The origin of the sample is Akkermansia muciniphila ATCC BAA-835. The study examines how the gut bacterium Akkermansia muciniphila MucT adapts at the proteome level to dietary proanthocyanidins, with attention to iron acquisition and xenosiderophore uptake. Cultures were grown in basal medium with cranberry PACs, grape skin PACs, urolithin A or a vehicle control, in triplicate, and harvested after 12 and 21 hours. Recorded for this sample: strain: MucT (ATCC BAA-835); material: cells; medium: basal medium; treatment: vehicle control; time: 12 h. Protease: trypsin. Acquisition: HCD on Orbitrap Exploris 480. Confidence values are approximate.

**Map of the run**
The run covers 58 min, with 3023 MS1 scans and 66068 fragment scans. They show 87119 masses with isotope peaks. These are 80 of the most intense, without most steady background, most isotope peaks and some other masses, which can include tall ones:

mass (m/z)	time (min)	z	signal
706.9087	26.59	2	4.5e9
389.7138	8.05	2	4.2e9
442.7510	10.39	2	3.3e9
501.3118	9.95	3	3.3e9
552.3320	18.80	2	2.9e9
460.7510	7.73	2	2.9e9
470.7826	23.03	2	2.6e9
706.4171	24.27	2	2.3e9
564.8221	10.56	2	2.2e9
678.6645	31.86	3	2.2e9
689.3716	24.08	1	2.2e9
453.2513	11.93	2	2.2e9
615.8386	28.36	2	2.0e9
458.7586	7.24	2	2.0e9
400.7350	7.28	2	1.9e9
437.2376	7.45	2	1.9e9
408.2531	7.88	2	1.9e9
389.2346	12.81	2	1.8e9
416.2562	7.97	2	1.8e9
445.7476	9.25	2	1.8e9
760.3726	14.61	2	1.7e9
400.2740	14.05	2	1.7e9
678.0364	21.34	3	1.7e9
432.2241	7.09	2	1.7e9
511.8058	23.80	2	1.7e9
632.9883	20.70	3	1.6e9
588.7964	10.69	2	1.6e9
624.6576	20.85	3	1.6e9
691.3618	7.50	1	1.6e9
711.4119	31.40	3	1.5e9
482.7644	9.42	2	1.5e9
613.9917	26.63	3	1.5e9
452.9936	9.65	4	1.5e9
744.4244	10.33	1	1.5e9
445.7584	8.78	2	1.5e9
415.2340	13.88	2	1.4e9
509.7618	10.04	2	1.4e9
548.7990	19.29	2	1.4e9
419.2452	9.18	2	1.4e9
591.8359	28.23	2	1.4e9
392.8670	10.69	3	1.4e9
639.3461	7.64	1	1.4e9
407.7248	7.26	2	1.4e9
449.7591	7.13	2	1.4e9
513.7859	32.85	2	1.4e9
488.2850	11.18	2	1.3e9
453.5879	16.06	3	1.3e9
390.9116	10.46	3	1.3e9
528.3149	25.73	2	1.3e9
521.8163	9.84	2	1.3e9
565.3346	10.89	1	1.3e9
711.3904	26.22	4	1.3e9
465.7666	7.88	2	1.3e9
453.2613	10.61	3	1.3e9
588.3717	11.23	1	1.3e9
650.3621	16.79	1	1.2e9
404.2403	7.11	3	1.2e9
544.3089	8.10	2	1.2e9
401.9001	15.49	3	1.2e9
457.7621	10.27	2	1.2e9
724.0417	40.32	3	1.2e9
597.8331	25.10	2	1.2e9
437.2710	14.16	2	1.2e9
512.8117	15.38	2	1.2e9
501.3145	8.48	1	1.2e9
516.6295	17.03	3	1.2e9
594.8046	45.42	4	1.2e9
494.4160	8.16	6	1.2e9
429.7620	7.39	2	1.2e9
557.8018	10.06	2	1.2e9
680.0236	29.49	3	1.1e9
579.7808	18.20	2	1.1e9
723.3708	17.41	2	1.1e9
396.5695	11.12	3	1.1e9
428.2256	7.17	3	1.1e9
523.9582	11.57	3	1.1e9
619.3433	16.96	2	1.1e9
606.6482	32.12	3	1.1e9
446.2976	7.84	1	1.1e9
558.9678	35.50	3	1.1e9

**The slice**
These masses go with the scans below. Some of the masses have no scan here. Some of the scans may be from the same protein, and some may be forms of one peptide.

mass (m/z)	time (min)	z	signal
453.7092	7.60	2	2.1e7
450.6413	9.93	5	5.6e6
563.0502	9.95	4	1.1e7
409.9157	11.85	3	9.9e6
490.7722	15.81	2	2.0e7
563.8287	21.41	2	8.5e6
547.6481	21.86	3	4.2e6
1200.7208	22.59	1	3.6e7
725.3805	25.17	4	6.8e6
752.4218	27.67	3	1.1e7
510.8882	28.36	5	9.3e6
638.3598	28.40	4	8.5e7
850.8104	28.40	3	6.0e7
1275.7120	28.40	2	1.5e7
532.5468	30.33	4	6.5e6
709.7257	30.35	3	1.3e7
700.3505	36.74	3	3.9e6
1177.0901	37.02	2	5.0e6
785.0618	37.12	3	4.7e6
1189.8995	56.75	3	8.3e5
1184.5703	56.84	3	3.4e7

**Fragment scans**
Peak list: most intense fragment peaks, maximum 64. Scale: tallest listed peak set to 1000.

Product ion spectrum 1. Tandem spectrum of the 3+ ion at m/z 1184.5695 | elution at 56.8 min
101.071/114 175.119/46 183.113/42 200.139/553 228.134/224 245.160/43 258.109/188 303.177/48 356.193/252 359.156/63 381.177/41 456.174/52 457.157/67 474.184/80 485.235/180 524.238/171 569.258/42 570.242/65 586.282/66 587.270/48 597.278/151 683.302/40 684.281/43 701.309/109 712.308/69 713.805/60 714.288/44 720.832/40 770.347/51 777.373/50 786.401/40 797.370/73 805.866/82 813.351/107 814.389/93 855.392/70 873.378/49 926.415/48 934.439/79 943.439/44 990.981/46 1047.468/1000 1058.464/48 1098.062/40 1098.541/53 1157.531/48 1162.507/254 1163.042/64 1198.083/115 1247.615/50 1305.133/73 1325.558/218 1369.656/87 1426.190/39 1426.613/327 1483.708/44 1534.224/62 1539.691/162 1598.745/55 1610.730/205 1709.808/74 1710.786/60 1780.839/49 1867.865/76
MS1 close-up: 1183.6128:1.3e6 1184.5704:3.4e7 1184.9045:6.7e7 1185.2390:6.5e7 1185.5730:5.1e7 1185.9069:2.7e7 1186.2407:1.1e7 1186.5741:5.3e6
Suggested sequence: NIQETDLEDVAETLLSAVALTYDPHTDYMGAR - 99%
Protein: Carboxyl-terminal protease (Amuc_1631, B2UM07)
Assigned peaks: y1 = 175.119 | y3 = 303.177 | y5 = 597.278 | y6 = 712.308 | y7 = 813.351 | y9 = 1047.468 | y9²⁺ = 524.238 | y10 = 1162.507 | y11 = 1325.558 | y12 = 1426.613 | y12²⁺ = 713.805 | y13 = 1539.691 | y13²⁺ = 770.347 | y14 = 1610.730 | y14²⁺ = 805.866 | y15 = 1709.808 | y15²⁺ = 855.392 | y16 = 1780.839 | y17 = 1867.865 | y17²⁺ = 934.439 | y18²⁺ = 990.981 | y22²⁺ = 1198.083 | y23²⁺ = 1247.615 | y24²⁺ = 1305.133 | y25²⁺ = 1369.656 | y26²⁺ = 1426.190 | y27²⁺ = 1483.708 | y28²⁺ = 1534.224 | y29²⁺ = 1598.745 | b2 = 228.134 | b3 = 356.193 | b4 = 485.235 | b5 = 586.282 | b6 = 701.309 | b7 = 814.389 | b8 = 943.439 | b9 = 1058.464 | b10 = 1157.531 | b5-NH3 = 569.258 | b6-H2O = 683.302 | b6-NH3 = 684.281 | b7-NH3 = 797.370 | b8-NH3 = 926.415 | a2 = 200.139 | a7 = 786.401 | int. QE = 258.109 | int. QET = 359.156 | int. QETD = 474.184 | imm Q = 101.071

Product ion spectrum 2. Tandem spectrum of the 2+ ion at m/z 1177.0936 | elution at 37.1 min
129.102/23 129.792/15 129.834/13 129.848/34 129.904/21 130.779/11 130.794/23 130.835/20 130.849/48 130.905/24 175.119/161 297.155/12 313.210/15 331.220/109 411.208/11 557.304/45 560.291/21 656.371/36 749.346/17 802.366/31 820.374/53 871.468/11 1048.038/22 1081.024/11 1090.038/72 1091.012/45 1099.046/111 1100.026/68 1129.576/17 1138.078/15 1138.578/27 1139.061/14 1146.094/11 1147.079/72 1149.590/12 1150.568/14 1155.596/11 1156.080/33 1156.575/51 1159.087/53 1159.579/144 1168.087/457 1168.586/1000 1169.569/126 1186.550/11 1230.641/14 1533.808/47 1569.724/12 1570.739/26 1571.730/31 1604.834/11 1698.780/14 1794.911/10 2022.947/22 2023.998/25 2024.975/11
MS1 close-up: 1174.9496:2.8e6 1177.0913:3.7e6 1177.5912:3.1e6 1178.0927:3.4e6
Suggested sequence: NRIGVLSLPSFYADMEGGDRR - 60%
Protein: Carboxyl-terminal protease (Amuc_1631, B2UM07), if the peptide is right
Assigned peaks: y1 = 175.119 | y2 = 331.220 | y5 = 560.291 | y7 = 820.374 | b14 = 1533.808 | b19 = 2022.947 | b20²⁺ = 1090.038 | y2-H2O = 313.210 | y7-H2O = 802.366 | b20-H2O²⁺ = 1081.024 | p-H2O²⁺ = 1168.087 | p-NH3²⁺ = 1168.586

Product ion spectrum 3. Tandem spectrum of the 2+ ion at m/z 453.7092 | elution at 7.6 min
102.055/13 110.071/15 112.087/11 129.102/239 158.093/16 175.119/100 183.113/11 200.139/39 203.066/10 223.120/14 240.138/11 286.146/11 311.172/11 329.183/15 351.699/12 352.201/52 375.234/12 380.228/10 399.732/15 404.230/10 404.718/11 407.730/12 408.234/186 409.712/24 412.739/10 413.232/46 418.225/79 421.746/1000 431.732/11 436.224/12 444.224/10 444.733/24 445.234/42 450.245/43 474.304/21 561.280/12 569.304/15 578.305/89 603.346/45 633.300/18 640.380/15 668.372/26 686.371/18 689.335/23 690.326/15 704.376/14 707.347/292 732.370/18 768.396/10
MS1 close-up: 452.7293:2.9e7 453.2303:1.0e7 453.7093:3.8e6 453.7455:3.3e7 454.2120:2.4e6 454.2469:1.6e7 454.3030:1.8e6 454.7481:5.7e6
Suggested sequence: GAENTQMR - 60%
Protein: Carboxyl-terminal protease (Amuc_1631, B2UM07), if the peptide is right
Assigned peaks: y1 = 175.119 | y1-NH3 = 158.093 | imm E = 102.055 | imm R-NH3 = 112.087
Probably co-isolated: AKEQFQR (2+), giving b2 = 200.139 | b3 = 329.183 | y3 = 450.245 | y4 = 578.305 | y5 = 707.347 | b6 = 732.370

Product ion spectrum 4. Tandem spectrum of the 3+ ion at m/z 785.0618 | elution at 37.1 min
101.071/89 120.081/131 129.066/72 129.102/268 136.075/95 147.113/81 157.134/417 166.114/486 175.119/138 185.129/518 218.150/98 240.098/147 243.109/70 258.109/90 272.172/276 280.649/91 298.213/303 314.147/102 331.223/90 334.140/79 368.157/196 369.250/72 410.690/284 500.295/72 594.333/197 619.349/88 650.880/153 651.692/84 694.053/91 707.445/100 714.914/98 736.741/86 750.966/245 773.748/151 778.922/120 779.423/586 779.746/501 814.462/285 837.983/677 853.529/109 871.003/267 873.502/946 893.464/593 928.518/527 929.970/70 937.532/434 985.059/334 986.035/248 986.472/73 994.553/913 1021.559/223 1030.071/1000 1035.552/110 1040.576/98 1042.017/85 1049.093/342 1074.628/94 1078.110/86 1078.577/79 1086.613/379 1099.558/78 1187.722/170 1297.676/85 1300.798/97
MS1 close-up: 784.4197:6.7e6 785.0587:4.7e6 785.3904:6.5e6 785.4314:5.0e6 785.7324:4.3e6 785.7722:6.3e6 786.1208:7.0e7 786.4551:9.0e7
Suggested sequence: NRIGVLSLPSFYADMEGGDRR - 90%
Protein: Carboxyl-terminal protease (Amuc_1631, B2UM07)
Assigned peaks: y1 = 175.119 | y2 = 331.223 | y2²⁺ = 166.114 | y5²⁺ = 280.649 | y7²⁺ = 410.690 | y19²⁺ = 1042.017 | b8 = 853.529 | imm F = 120.081 | imm Y = 136.075

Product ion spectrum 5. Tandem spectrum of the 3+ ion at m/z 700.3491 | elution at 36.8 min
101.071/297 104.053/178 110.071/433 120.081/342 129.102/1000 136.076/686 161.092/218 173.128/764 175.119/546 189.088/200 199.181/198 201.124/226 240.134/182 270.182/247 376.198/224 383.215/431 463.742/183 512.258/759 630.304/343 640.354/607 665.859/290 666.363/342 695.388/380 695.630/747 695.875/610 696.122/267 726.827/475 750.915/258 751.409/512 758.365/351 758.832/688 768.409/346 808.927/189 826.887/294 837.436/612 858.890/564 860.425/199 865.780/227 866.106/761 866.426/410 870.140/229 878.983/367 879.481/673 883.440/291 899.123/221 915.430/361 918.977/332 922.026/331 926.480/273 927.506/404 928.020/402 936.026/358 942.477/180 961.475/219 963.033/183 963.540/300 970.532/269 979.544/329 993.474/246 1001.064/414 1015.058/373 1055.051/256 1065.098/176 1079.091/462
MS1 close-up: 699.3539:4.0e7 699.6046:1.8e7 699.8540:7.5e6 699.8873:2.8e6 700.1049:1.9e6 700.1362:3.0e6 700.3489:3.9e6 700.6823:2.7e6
Suggested sequence: IGVLSLPSFYADM(ox)EGGDRR - 90%
Protein: Carboxyl-terminal protease (Amuc_1631, B2UM07)
Assigned peaks: y1 = 175.119 | y13²⁺ = 758.832 | y15²⁺ = 858.890 | y16²⁺ = 915.430 | y18²⁺ = 993.474 | b3 = 270.182 | y13-CH4SO²⁺ = 726.827 | y15-CH4SO²⁺ = 826.887 | y18-CH4SO²⁺ = 961.475 | imm M = 104.053 | imm F = 120.081 | imm Y = 136.076

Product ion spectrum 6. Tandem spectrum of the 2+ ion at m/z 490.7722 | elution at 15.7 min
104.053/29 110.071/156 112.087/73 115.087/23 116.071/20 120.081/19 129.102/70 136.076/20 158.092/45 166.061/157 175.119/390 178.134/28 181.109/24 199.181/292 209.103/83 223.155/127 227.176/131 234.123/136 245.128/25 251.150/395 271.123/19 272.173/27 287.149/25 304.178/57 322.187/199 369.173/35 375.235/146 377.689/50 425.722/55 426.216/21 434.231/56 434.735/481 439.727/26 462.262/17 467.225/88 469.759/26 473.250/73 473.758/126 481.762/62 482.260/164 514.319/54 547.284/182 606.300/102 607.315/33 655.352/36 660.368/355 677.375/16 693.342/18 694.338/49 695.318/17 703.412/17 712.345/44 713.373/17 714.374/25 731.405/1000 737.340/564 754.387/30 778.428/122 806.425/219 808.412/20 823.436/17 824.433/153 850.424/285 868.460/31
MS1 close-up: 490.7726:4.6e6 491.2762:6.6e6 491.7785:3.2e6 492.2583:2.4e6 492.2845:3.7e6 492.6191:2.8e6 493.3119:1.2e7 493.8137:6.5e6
Suggested sequence: LLMRYER - 99%
Protein: Carboxyl-terminal protease (Amuc_1631, B2UM07)
Assigned peaks: y1 = 175.119 | y3 = 467.225 | y5²⁺ = 377.689 | y6²⁺ = 434.231 | b2 = 227.176 | b4 = 514.319 | b5 = 677.375 | b6 = 806.425 | y1-NH3 = 158.092 | y4-NH3 = 606.300 | y5-NH3 = 737.340 | y5-NH3²⁺ = 369.173 | y6-NH3 = 850.424 | a2 = 199.181 | a6 = 778.428 | p-H2O²⁺ = 481.762 | p-NH3²⁺ = 482.260 | imm M = 104.053 | imm R-NH3 = 112.087 | imm Y = 136.076

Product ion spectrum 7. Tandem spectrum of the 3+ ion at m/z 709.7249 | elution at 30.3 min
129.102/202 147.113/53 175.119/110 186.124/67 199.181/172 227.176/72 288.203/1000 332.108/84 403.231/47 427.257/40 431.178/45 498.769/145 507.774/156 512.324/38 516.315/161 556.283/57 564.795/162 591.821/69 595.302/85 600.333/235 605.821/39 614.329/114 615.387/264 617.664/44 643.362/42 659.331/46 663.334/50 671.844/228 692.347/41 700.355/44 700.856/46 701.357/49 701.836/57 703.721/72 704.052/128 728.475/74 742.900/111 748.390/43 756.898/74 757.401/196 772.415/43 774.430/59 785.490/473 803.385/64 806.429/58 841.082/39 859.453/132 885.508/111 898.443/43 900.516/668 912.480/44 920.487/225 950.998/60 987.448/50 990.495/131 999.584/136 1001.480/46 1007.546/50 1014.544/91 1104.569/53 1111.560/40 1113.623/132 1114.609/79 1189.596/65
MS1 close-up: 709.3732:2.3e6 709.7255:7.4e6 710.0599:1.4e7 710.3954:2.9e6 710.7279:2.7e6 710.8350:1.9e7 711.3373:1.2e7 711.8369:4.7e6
Suggested sequence: ILERMNKENVDGLVIDLR - 99%
Protein: Carboxyl-terminal protease (Amuc_1631, B2UM07)
Assigned peaks: y1 = 175.119 | y2 = 288.203 | y3 = 403.231 | y4 = 516.315 | y5 = 615.387 | y6 = 728.475 | y7 = 785.490 | y8 = 900.516 | y9 = 999.584 | y10 = 1113.623 | y13²⁺ = 742.900 | y16²⁺ = 950.998 | y17²⁺ = 1007.546 | b2 = 227.176 | b4 = 512.324 | b5 = 643.362 | b6 = 757.401 | b7 = 885.508 | b8 = 1014.544 | b8²⁺ = 507.774 | b9²⁺ = 564.795 | b10²⁺ = 614.329 | b11²⁺ = 671.844 | b12²⁺ = 700.355 | b13²⁺ = 756.898 | b14²⁺ = 806.429 | b16²⁺ = 920.487 | b8-H2O²⁺ = 498.769 | b9-NH3 = 1111.560 | b9-NH3²⁺ = 556.283 | b10-NH3²⁺ = 605.821 | b11-NH3²⁺ = 663.334 | b13-NH3²⁺ = 748.390 | a2 = 199.181 | p-H2O³⁺ = 703.721 | p-NH3³⁺ = 704.052 | b12²⁺ 13C = 700.856 | b12²⁺ 13C2 = 701.357

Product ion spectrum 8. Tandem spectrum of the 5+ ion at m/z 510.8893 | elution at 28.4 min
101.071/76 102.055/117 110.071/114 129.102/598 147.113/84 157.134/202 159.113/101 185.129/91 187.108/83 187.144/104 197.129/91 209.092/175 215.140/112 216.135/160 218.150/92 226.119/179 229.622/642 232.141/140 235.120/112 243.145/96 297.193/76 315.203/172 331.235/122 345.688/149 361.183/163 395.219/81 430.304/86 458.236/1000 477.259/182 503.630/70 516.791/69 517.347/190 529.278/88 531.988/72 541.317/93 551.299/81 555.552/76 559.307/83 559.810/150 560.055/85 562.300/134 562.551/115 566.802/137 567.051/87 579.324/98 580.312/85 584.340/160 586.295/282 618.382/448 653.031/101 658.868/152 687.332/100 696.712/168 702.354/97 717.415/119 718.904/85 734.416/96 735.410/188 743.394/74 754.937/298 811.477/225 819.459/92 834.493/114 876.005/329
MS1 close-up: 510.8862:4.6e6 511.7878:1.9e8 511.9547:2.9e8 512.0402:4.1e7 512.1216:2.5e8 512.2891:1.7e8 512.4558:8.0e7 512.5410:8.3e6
Suggested sequence: SKVPLKDELAKGEIIELTGAPEGR - 99%
Protein: Carboxyl-terminal protease (Amuc_1631, B2UM07)
Assigned peaks: y2 = 232.141 | y3 = 361.183 | y4 = 458.236 | y4²⁺ = 229.622 | y5 = 529.278 | y6 = 586.295 | y14²⁺ = 735.410 | b2 = 216.135 | b3 = 315.203 | b10²⁺ = 541.317 | b14²⁺ = 754.937 | b14³⁺ = 503.630 | b15²⁺ = 811.477 | b16²⁺ = 876.005 | b16³⁺ = 584.340 | b3-H2O = 297.193 | int. LA-CO = 157.134 | int. LA = 185.129 | int. LT-CO = 187.144 | int. VP = 197.129 | int. LT = 215.140 | int. GAP = 226.119 | imm E = 102.055

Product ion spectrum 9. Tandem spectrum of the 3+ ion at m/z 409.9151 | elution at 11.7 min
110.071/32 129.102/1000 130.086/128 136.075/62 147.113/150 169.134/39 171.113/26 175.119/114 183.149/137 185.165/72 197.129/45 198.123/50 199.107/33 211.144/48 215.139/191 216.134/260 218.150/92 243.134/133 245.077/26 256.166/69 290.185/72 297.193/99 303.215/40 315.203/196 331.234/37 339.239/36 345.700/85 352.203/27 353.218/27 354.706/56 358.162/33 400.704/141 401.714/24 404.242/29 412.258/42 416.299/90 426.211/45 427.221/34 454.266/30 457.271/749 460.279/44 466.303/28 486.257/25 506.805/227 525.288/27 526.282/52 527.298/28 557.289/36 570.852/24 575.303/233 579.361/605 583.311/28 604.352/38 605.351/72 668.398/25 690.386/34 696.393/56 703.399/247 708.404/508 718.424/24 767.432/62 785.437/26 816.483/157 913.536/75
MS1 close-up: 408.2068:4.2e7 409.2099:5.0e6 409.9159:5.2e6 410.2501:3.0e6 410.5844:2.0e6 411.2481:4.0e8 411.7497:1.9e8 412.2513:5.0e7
Suggested sequence: SKVPLKDELAK - 99%
Protein: Carboxyl-terminal protease (Amuc_1631, B2UM07)
Assigned peaks: y1 = 147.113 | y2 = 218.150 | y3 = 331.234 | y4 = 460.279 | y5 = 575.303 | y6 = 703.399 | y6²⁺ = 352.203 | y7 = 816.483 | y8 = 913.536 | y8²⁺ = 457.271 | y9²⁺ = 506.805 | y10²⁺ = 570.852 | b2 = 216.134 | b3 = 315.203 | b4 = 412.258 | y1-H2O = 129.102 | y1-NH3 = 130.086 | y5-H2O = 557.289 | b2-H2O = 198.123 | b2-NH3 = 199.107 | b3-H2O = 297.193 | p-NH3³⁺ = 404.242 | int. VP-CO = 169.134 | int. PL-CO = 183.149 | int. VP = 197.129 | int. PL = 211.144 | int. EL-CO = 215.139 | int. EL = 243.134 | int. DE = 245.077 | int. PLK = 339.239 | int. DEL = 358.162 | int. PLKD = 454.266 | int. LKDE = 486.257 | int. PLKDE = 583.311 | int. PLKDEL = 696.393

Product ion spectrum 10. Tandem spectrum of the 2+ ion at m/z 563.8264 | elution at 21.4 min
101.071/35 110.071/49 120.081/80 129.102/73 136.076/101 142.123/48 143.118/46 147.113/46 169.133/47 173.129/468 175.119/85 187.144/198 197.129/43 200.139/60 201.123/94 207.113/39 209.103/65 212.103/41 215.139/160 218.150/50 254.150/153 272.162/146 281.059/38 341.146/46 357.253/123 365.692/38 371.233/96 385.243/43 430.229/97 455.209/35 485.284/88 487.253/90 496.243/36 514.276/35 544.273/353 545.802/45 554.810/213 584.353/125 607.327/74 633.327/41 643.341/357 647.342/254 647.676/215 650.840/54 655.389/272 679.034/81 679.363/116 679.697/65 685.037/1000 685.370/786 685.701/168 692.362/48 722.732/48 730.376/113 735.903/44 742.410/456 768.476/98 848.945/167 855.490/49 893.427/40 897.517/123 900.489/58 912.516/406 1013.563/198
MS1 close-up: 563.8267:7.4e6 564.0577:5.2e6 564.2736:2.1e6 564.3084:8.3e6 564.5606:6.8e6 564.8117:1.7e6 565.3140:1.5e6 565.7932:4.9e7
Suggested sequence: ITGIVVGGPADK - 95%
Protein: Carboxyl-terminal protease (Amuc_1631, B2UM07)
Assigned peaks: y1 = 147.113 | y4 = 430.229 | y5 = 487.253 | y6 = 544.273 | y7 = 643.341 | y8 = 742.410 | y9 = 855.490 | y10 = 912.516 | y11 = 1013.563 | b2 = 215.139 | b3 = 272.162 | b4 = 385.243 | y1-H2O = 129.102 | b2-H2O = 197.129 | b3-H2O = 254.150 | a2 = 187.144 | a4 = 357.253 | int. GGP = 212.103 | int. GPAD = 341.146
Probably co-isolated: QTEIAVNVPR (2+), giving y1 = 175.119 | y4 = 485.284 | y5 = 584.353 | y6 = 655.389 | y7 = 768.476 | y8 = 897.517

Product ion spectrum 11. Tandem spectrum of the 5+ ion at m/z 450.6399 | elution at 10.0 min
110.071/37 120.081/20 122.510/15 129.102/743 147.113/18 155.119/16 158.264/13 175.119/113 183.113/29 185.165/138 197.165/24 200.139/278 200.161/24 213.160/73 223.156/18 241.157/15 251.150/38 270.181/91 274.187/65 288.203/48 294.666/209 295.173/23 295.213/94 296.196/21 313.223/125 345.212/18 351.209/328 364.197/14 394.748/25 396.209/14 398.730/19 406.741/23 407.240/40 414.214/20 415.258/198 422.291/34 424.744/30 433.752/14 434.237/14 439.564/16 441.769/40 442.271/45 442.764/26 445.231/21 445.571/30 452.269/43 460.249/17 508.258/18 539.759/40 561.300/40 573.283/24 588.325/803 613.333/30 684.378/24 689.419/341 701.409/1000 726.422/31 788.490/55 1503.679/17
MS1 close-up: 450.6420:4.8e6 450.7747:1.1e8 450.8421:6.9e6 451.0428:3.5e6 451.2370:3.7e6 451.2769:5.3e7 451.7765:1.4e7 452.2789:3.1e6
Suggested sequence: LAKEQNKPDPLANEKPAEEK - 90%
Protein: Carboxyl-terminal protease (Amuc_1631, B2UM07)
Assigned peaks: y1 = 147.113 | y5 = 573.283 | y9²⁺ = 508.258 | y11²⁺ = 613.333 | b3 = 313.223 | b4 = 442.271 | b6 = 684.378 | b7²⁺ = 406.741 | b10²⁺ = 561.300 | y1-H2O = 129.102 | b3-H2O = 295.213 | b3-NH3 = 296.196

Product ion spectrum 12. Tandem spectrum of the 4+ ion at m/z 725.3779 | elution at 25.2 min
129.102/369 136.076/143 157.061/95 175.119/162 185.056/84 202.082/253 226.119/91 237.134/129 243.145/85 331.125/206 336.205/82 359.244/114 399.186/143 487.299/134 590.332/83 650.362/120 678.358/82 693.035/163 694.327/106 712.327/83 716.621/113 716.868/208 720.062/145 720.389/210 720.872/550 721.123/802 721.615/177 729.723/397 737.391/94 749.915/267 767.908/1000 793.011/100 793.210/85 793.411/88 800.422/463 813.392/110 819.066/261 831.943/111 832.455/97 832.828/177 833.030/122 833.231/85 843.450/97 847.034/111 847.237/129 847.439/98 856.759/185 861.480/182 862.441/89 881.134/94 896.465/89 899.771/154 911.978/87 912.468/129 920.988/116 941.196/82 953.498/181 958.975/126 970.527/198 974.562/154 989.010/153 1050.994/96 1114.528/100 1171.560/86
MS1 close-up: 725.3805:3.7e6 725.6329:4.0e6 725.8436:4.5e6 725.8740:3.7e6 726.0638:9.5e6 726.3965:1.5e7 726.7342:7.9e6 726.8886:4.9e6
Suggested sequence: EQNKPDPLANEKPAEEKLLMRYER - 90%
Protein: Carboxyl-terminal protease (Amuc_1631, B2UM07)
Assigned peaks: y1 = 175.119 | y12²⁺ = 767.908 | y13²⁺ = 831.943 | y14²⁺ = 896.465 | y15²⁺ = 953.498 | y16²⁺ = 989.010 | y18³⁺ = 729.723 | y20³⁺ = 800.422 | y22³⁺ = 881.134 | b6 = 712.327 | b6-H2O = 694.327 | p-H2O⁴⁺ = 720.872 | p-NH3⁴⁺ = 721.123 | imm Y = 136.076
Probably co-isolated: SNEINLQEFKMHEKDSGSSSYQIAR (4+), giving b2 = 202.082 | b3 = 331.125 | y4 = 487.299 | y5 = 650.362 | y6 = 737.391

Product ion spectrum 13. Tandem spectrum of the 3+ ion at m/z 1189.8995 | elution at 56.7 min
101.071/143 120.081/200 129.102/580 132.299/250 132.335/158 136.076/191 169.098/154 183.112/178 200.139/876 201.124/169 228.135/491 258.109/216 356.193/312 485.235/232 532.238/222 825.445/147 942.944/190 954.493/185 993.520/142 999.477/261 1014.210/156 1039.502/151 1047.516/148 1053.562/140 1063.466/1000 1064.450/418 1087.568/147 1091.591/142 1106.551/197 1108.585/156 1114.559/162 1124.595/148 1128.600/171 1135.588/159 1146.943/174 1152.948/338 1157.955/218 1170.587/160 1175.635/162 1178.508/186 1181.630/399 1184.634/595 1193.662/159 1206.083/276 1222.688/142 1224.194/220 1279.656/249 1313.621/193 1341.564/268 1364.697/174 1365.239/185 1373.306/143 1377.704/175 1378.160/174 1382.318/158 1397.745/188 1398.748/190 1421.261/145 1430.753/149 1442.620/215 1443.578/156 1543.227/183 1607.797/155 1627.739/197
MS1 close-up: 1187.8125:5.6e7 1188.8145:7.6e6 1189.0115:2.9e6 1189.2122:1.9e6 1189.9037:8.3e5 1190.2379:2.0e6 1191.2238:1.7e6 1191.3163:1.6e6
Relative to scan 1, the neutral mass is about 15.99 Da heavier. The peaks in common include that scan's b2, b3 and b4. Moved by the same mass, divided by the ion's charge: scan 1's y9 to 1063.466, y9²⁺ to 532.238, y10 to 1178.508, y11 to 1341.564, y12 to 1442.620.
Suggested sequence: NIQETDLEDVAETLLSAVALTYDPHTDYM(ox)GAR - 90%
Protein: Carboxyl-terminal protease (Amuc_1631, B2UM07)
Assigned peaks: y9 = 1063.466 | y9²⁺ = 532.238 | y10 = 1178.508 | y11 = 1341.564 | y12 = 1442.620 | y22²⁺ = 1206.083 | b2 = 228.135 | b3 = 356.193 | b4 = 485.235 | a2 = 200.139 | imm Q = 101.071 | imm Y = 136.076

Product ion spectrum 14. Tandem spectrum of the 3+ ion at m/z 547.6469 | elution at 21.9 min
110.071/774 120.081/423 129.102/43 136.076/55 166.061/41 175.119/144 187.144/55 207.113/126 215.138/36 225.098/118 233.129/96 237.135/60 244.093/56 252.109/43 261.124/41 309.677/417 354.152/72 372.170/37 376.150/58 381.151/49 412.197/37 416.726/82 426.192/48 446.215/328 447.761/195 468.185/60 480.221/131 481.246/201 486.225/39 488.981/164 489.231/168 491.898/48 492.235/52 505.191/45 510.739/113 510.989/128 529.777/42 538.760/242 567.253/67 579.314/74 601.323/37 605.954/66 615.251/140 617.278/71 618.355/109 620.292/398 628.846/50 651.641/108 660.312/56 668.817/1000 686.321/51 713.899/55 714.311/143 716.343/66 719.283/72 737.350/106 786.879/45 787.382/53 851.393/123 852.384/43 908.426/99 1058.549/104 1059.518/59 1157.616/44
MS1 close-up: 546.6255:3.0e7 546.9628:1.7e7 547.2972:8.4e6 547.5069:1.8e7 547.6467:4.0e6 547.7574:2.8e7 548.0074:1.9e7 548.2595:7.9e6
Suggested sequence: ITGIVVGGPADKSGELK - 45%; else ITGIVVGGPADKSGEIK - 45%
Protein: Carboxyl-terminal protease (Amuc_1631, B2UM07)
Assigned peaks (best match): y11 = 1058.549 | y11²⁺ = 529.777 | y12 = 1157.616 | y12²⁺ = 579.314 | y13²⁺ = 628.846 | y15²⁺ = 713.899 | b2 = 215.138 | y1-H2O = 129.102 | a2 = 187.144

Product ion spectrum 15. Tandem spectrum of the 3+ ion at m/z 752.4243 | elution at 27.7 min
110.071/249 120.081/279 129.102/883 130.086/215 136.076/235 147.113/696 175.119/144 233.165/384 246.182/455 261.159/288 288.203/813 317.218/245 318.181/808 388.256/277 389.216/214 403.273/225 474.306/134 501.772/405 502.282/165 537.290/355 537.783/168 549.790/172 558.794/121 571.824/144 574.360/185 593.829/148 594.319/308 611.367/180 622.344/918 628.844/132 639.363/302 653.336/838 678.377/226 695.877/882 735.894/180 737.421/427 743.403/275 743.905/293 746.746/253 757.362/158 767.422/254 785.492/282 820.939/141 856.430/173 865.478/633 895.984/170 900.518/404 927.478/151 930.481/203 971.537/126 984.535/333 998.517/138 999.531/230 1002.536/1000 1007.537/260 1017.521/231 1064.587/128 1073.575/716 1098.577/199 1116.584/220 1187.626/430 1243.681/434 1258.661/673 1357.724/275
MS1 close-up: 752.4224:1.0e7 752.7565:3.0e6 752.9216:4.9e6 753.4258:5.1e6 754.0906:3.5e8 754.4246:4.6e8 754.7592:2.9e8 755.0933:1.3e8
Relative to scan 7, this peptide measures about 128.10 Da heavier. Recurring here: scan 7's y1, y2, y7, y8 and y17²⁺. Shifted by that mass, divided by the ion's charge: that scan's b8²⁺ to 571.824 (b9²⁺ here), b9²⁺ to 628.844 (b10²⁺ here), b10²⁺ to 678.377 (b11²⁺ here), b11²⁺ to 735.894 (b12²⁺ here), b13²⁺ to 820.939 (b14²⁺ here).
Suggested sequence: KILERMNKENVDGLVIDLR - 90%
Protein: Carboxyl-terminal protease (Amuc_1631, B2UM07)
Assigned peaks: y1 = 175.119 | y2 = 288.203 | y7 = 785.492 | y8 = 900.518 | y17²⁺ = 1007.537 | b9²⁺ = 571.824 | b10²⁺ = 628.844 | b11²⁺ = 678.377 | b12²⁺ = 735.894 | b14²⁺ = 820.939 | b17²⁺ = 984.535 | p-NH3³⁺ = 746.746

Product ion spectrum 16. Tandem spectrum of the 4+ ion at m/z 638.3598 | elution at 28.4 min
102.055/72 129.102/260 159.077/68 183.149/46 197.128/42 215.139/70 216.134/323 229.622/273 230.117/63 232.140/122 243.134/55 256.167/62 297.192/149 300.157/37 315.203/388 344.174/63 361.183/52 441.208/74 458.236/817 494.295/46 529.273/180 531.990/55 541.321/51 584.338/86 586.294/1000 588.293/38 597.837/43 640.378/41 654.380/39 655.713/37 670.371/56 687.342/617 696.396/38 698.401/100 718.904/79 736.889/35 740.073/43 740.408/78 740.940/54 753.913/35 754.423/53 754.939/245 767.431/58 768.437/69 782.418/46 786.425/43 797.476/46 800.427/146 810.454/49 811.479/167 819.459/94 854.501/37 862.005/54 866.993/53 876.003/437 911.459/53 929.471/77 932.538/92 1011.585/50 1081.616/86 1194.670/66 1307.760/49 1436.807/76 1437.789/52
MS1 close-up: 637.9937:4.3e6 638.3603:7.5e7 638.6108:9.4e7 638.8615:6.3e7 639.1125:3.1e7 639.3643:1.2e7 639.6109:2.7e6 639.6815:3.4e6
Same neutral mass as scan 8, in a different charge state and at about the same time. Shared peaks include scan 8's b16²⁺, b16³⁺, y2, y3, y4, y4²⁺, y5 and y6.
Suggested sequence: SKVPLKDELAKGEIIELTGAPEGR - 99%
Protein: Carboxyl-terminal protease (Amuc_1631, B2UM07)
Assigned peaks: y2 = 232.140 | y3 = 361.183 | y4 = 458.236 | y4²⁺ = 229.622 | y5 = 529.273 | y6 = 586.294 | y7 = 687.342 | y7²⁺ = 344.174 | y8 = 800.427 | y9 = 929.471 | b2 = 216.134 | b3 = 315.203 | b10 = 1081.616 | b10²⁺ = 541.321 | b13²⁺ = 698.401 | b14²⁺ = 754.939 | b15²⁺ = 811.479 | b16²⁺ = 876.003 | b16³⁺ = 584.338 | b17²⁺ = 932.538 | b18³⁺ = 655.713 | b19²⁺ = 1011.585 | y4-NH3 = 441.208 | y8-H2O = 782.418 | y9-H2O = 911.459 | b3-H2O = 297.192 | b16-H2O²⁺ = 866.993 | int. TG = 159.077 | int. VP = 197.128 | int. LT = 215.139 | int. EL = 243.134 | int. GEI = 300.157 | int. PLKDEL = 696.396 | imm E = 102.055

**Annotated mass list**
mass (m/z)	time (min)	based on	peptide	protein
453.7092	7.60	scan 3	GAENTQMR (uncertain)	Carboxyl-terminal protease (B2UM07), if the peptide is right
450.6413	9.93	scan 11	LAKEQNKPDPLANEKPAEEK	Carboxyl-terminal protease (B2UM07)
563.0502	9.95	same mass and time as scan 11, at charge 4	LAKEQNKPDPLANEKPAEEK	Carboxyl-terminal protease (B2UM07)
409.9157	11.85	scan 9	SKVPLKDELAK	Carboxyl-terminal protease (B2UM07)
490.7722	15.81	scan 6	LLMRYER	Carboxyl-terminal protease (B2UM07)
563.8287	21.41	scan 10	ITGIVVGGPADK	Carboxyl-terminal protease (B2UM07)
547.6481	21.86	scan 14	ITGIVVGGPADKSGELK (I or L uncertain)	Carboxyl-terminal protease (B2UM07)
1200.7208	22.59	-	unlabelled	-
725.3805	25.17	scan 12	EQNKPDPLANEKPAEEKLLMRYER	Carboxyl-terminal protease (B2UM07)
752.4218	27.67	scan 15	KILERMNKENVDGLVIDLR	Carboxyl-terminal protease (B2UM07)
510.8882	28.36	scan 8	SKVPLKDELAKGEIIELTGAPEGR	Carboxyl-terminal protease (B2UM07)
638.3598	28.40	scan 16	SKVPLKDELAKGEIIELTGAPEGR	Carboxyl-terminal protease (B2UM07)
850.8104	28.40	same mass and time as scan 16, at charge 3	SKVPLKDELAKGEIIELTGAPEGR	Carboxyl-terminal protease (B2UM07)
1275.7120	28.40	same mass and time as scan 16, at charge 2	SKVPLKDELAKGEIIELTGAPEGR	Carboxyl-terminal protease (B2UM07)
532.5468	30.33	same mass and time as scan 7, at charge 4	ILERMNKENVDGLVIDLR	Carboxyl-terminal protease (B2UM07)
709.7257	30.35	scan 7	ILERMNKENVDGLVIDLR	Carboxyl-terminal protease (B2UM07)
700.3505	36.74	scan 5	IGVLSLPSFYADM(ox)EGGDRR	Carboxyl-terminal protease (B2UM07)
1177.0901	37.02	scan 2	NRIGVLSLPSFYADMEGGDRR (uncertain)	Carboxyl-terminal protease (B2UM07), if the peptide is right
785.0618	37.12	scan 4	NRIGVLSLPSFYADMEGGDRR	Carboxyl-terminal protease (B2UM07)
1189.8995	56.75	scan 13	NIQETDLEDVAETLLSAVALTYDPHTDYM(ox)GAR	Carboxyl-terminal protease (B2UM07)
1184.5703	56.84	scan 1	NIQETDLEDVAETLLSAVALTYDPHTDYMGAR	Carboxyl-terminal protease (B2UM07)

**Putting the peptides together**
- Scans 1, 4, 5, 6, 7, 8, 9, 10, 11, 12, 13, 14, 15 and 16: 12 peptides of Carboxyl-terminal protease (Amuc_1631, B2UM07). These scans cover residues 191-217, 221-252, 282-298, 358-402 and 409-427 of its 748 residues. Scans 2 and 3 may belong here too.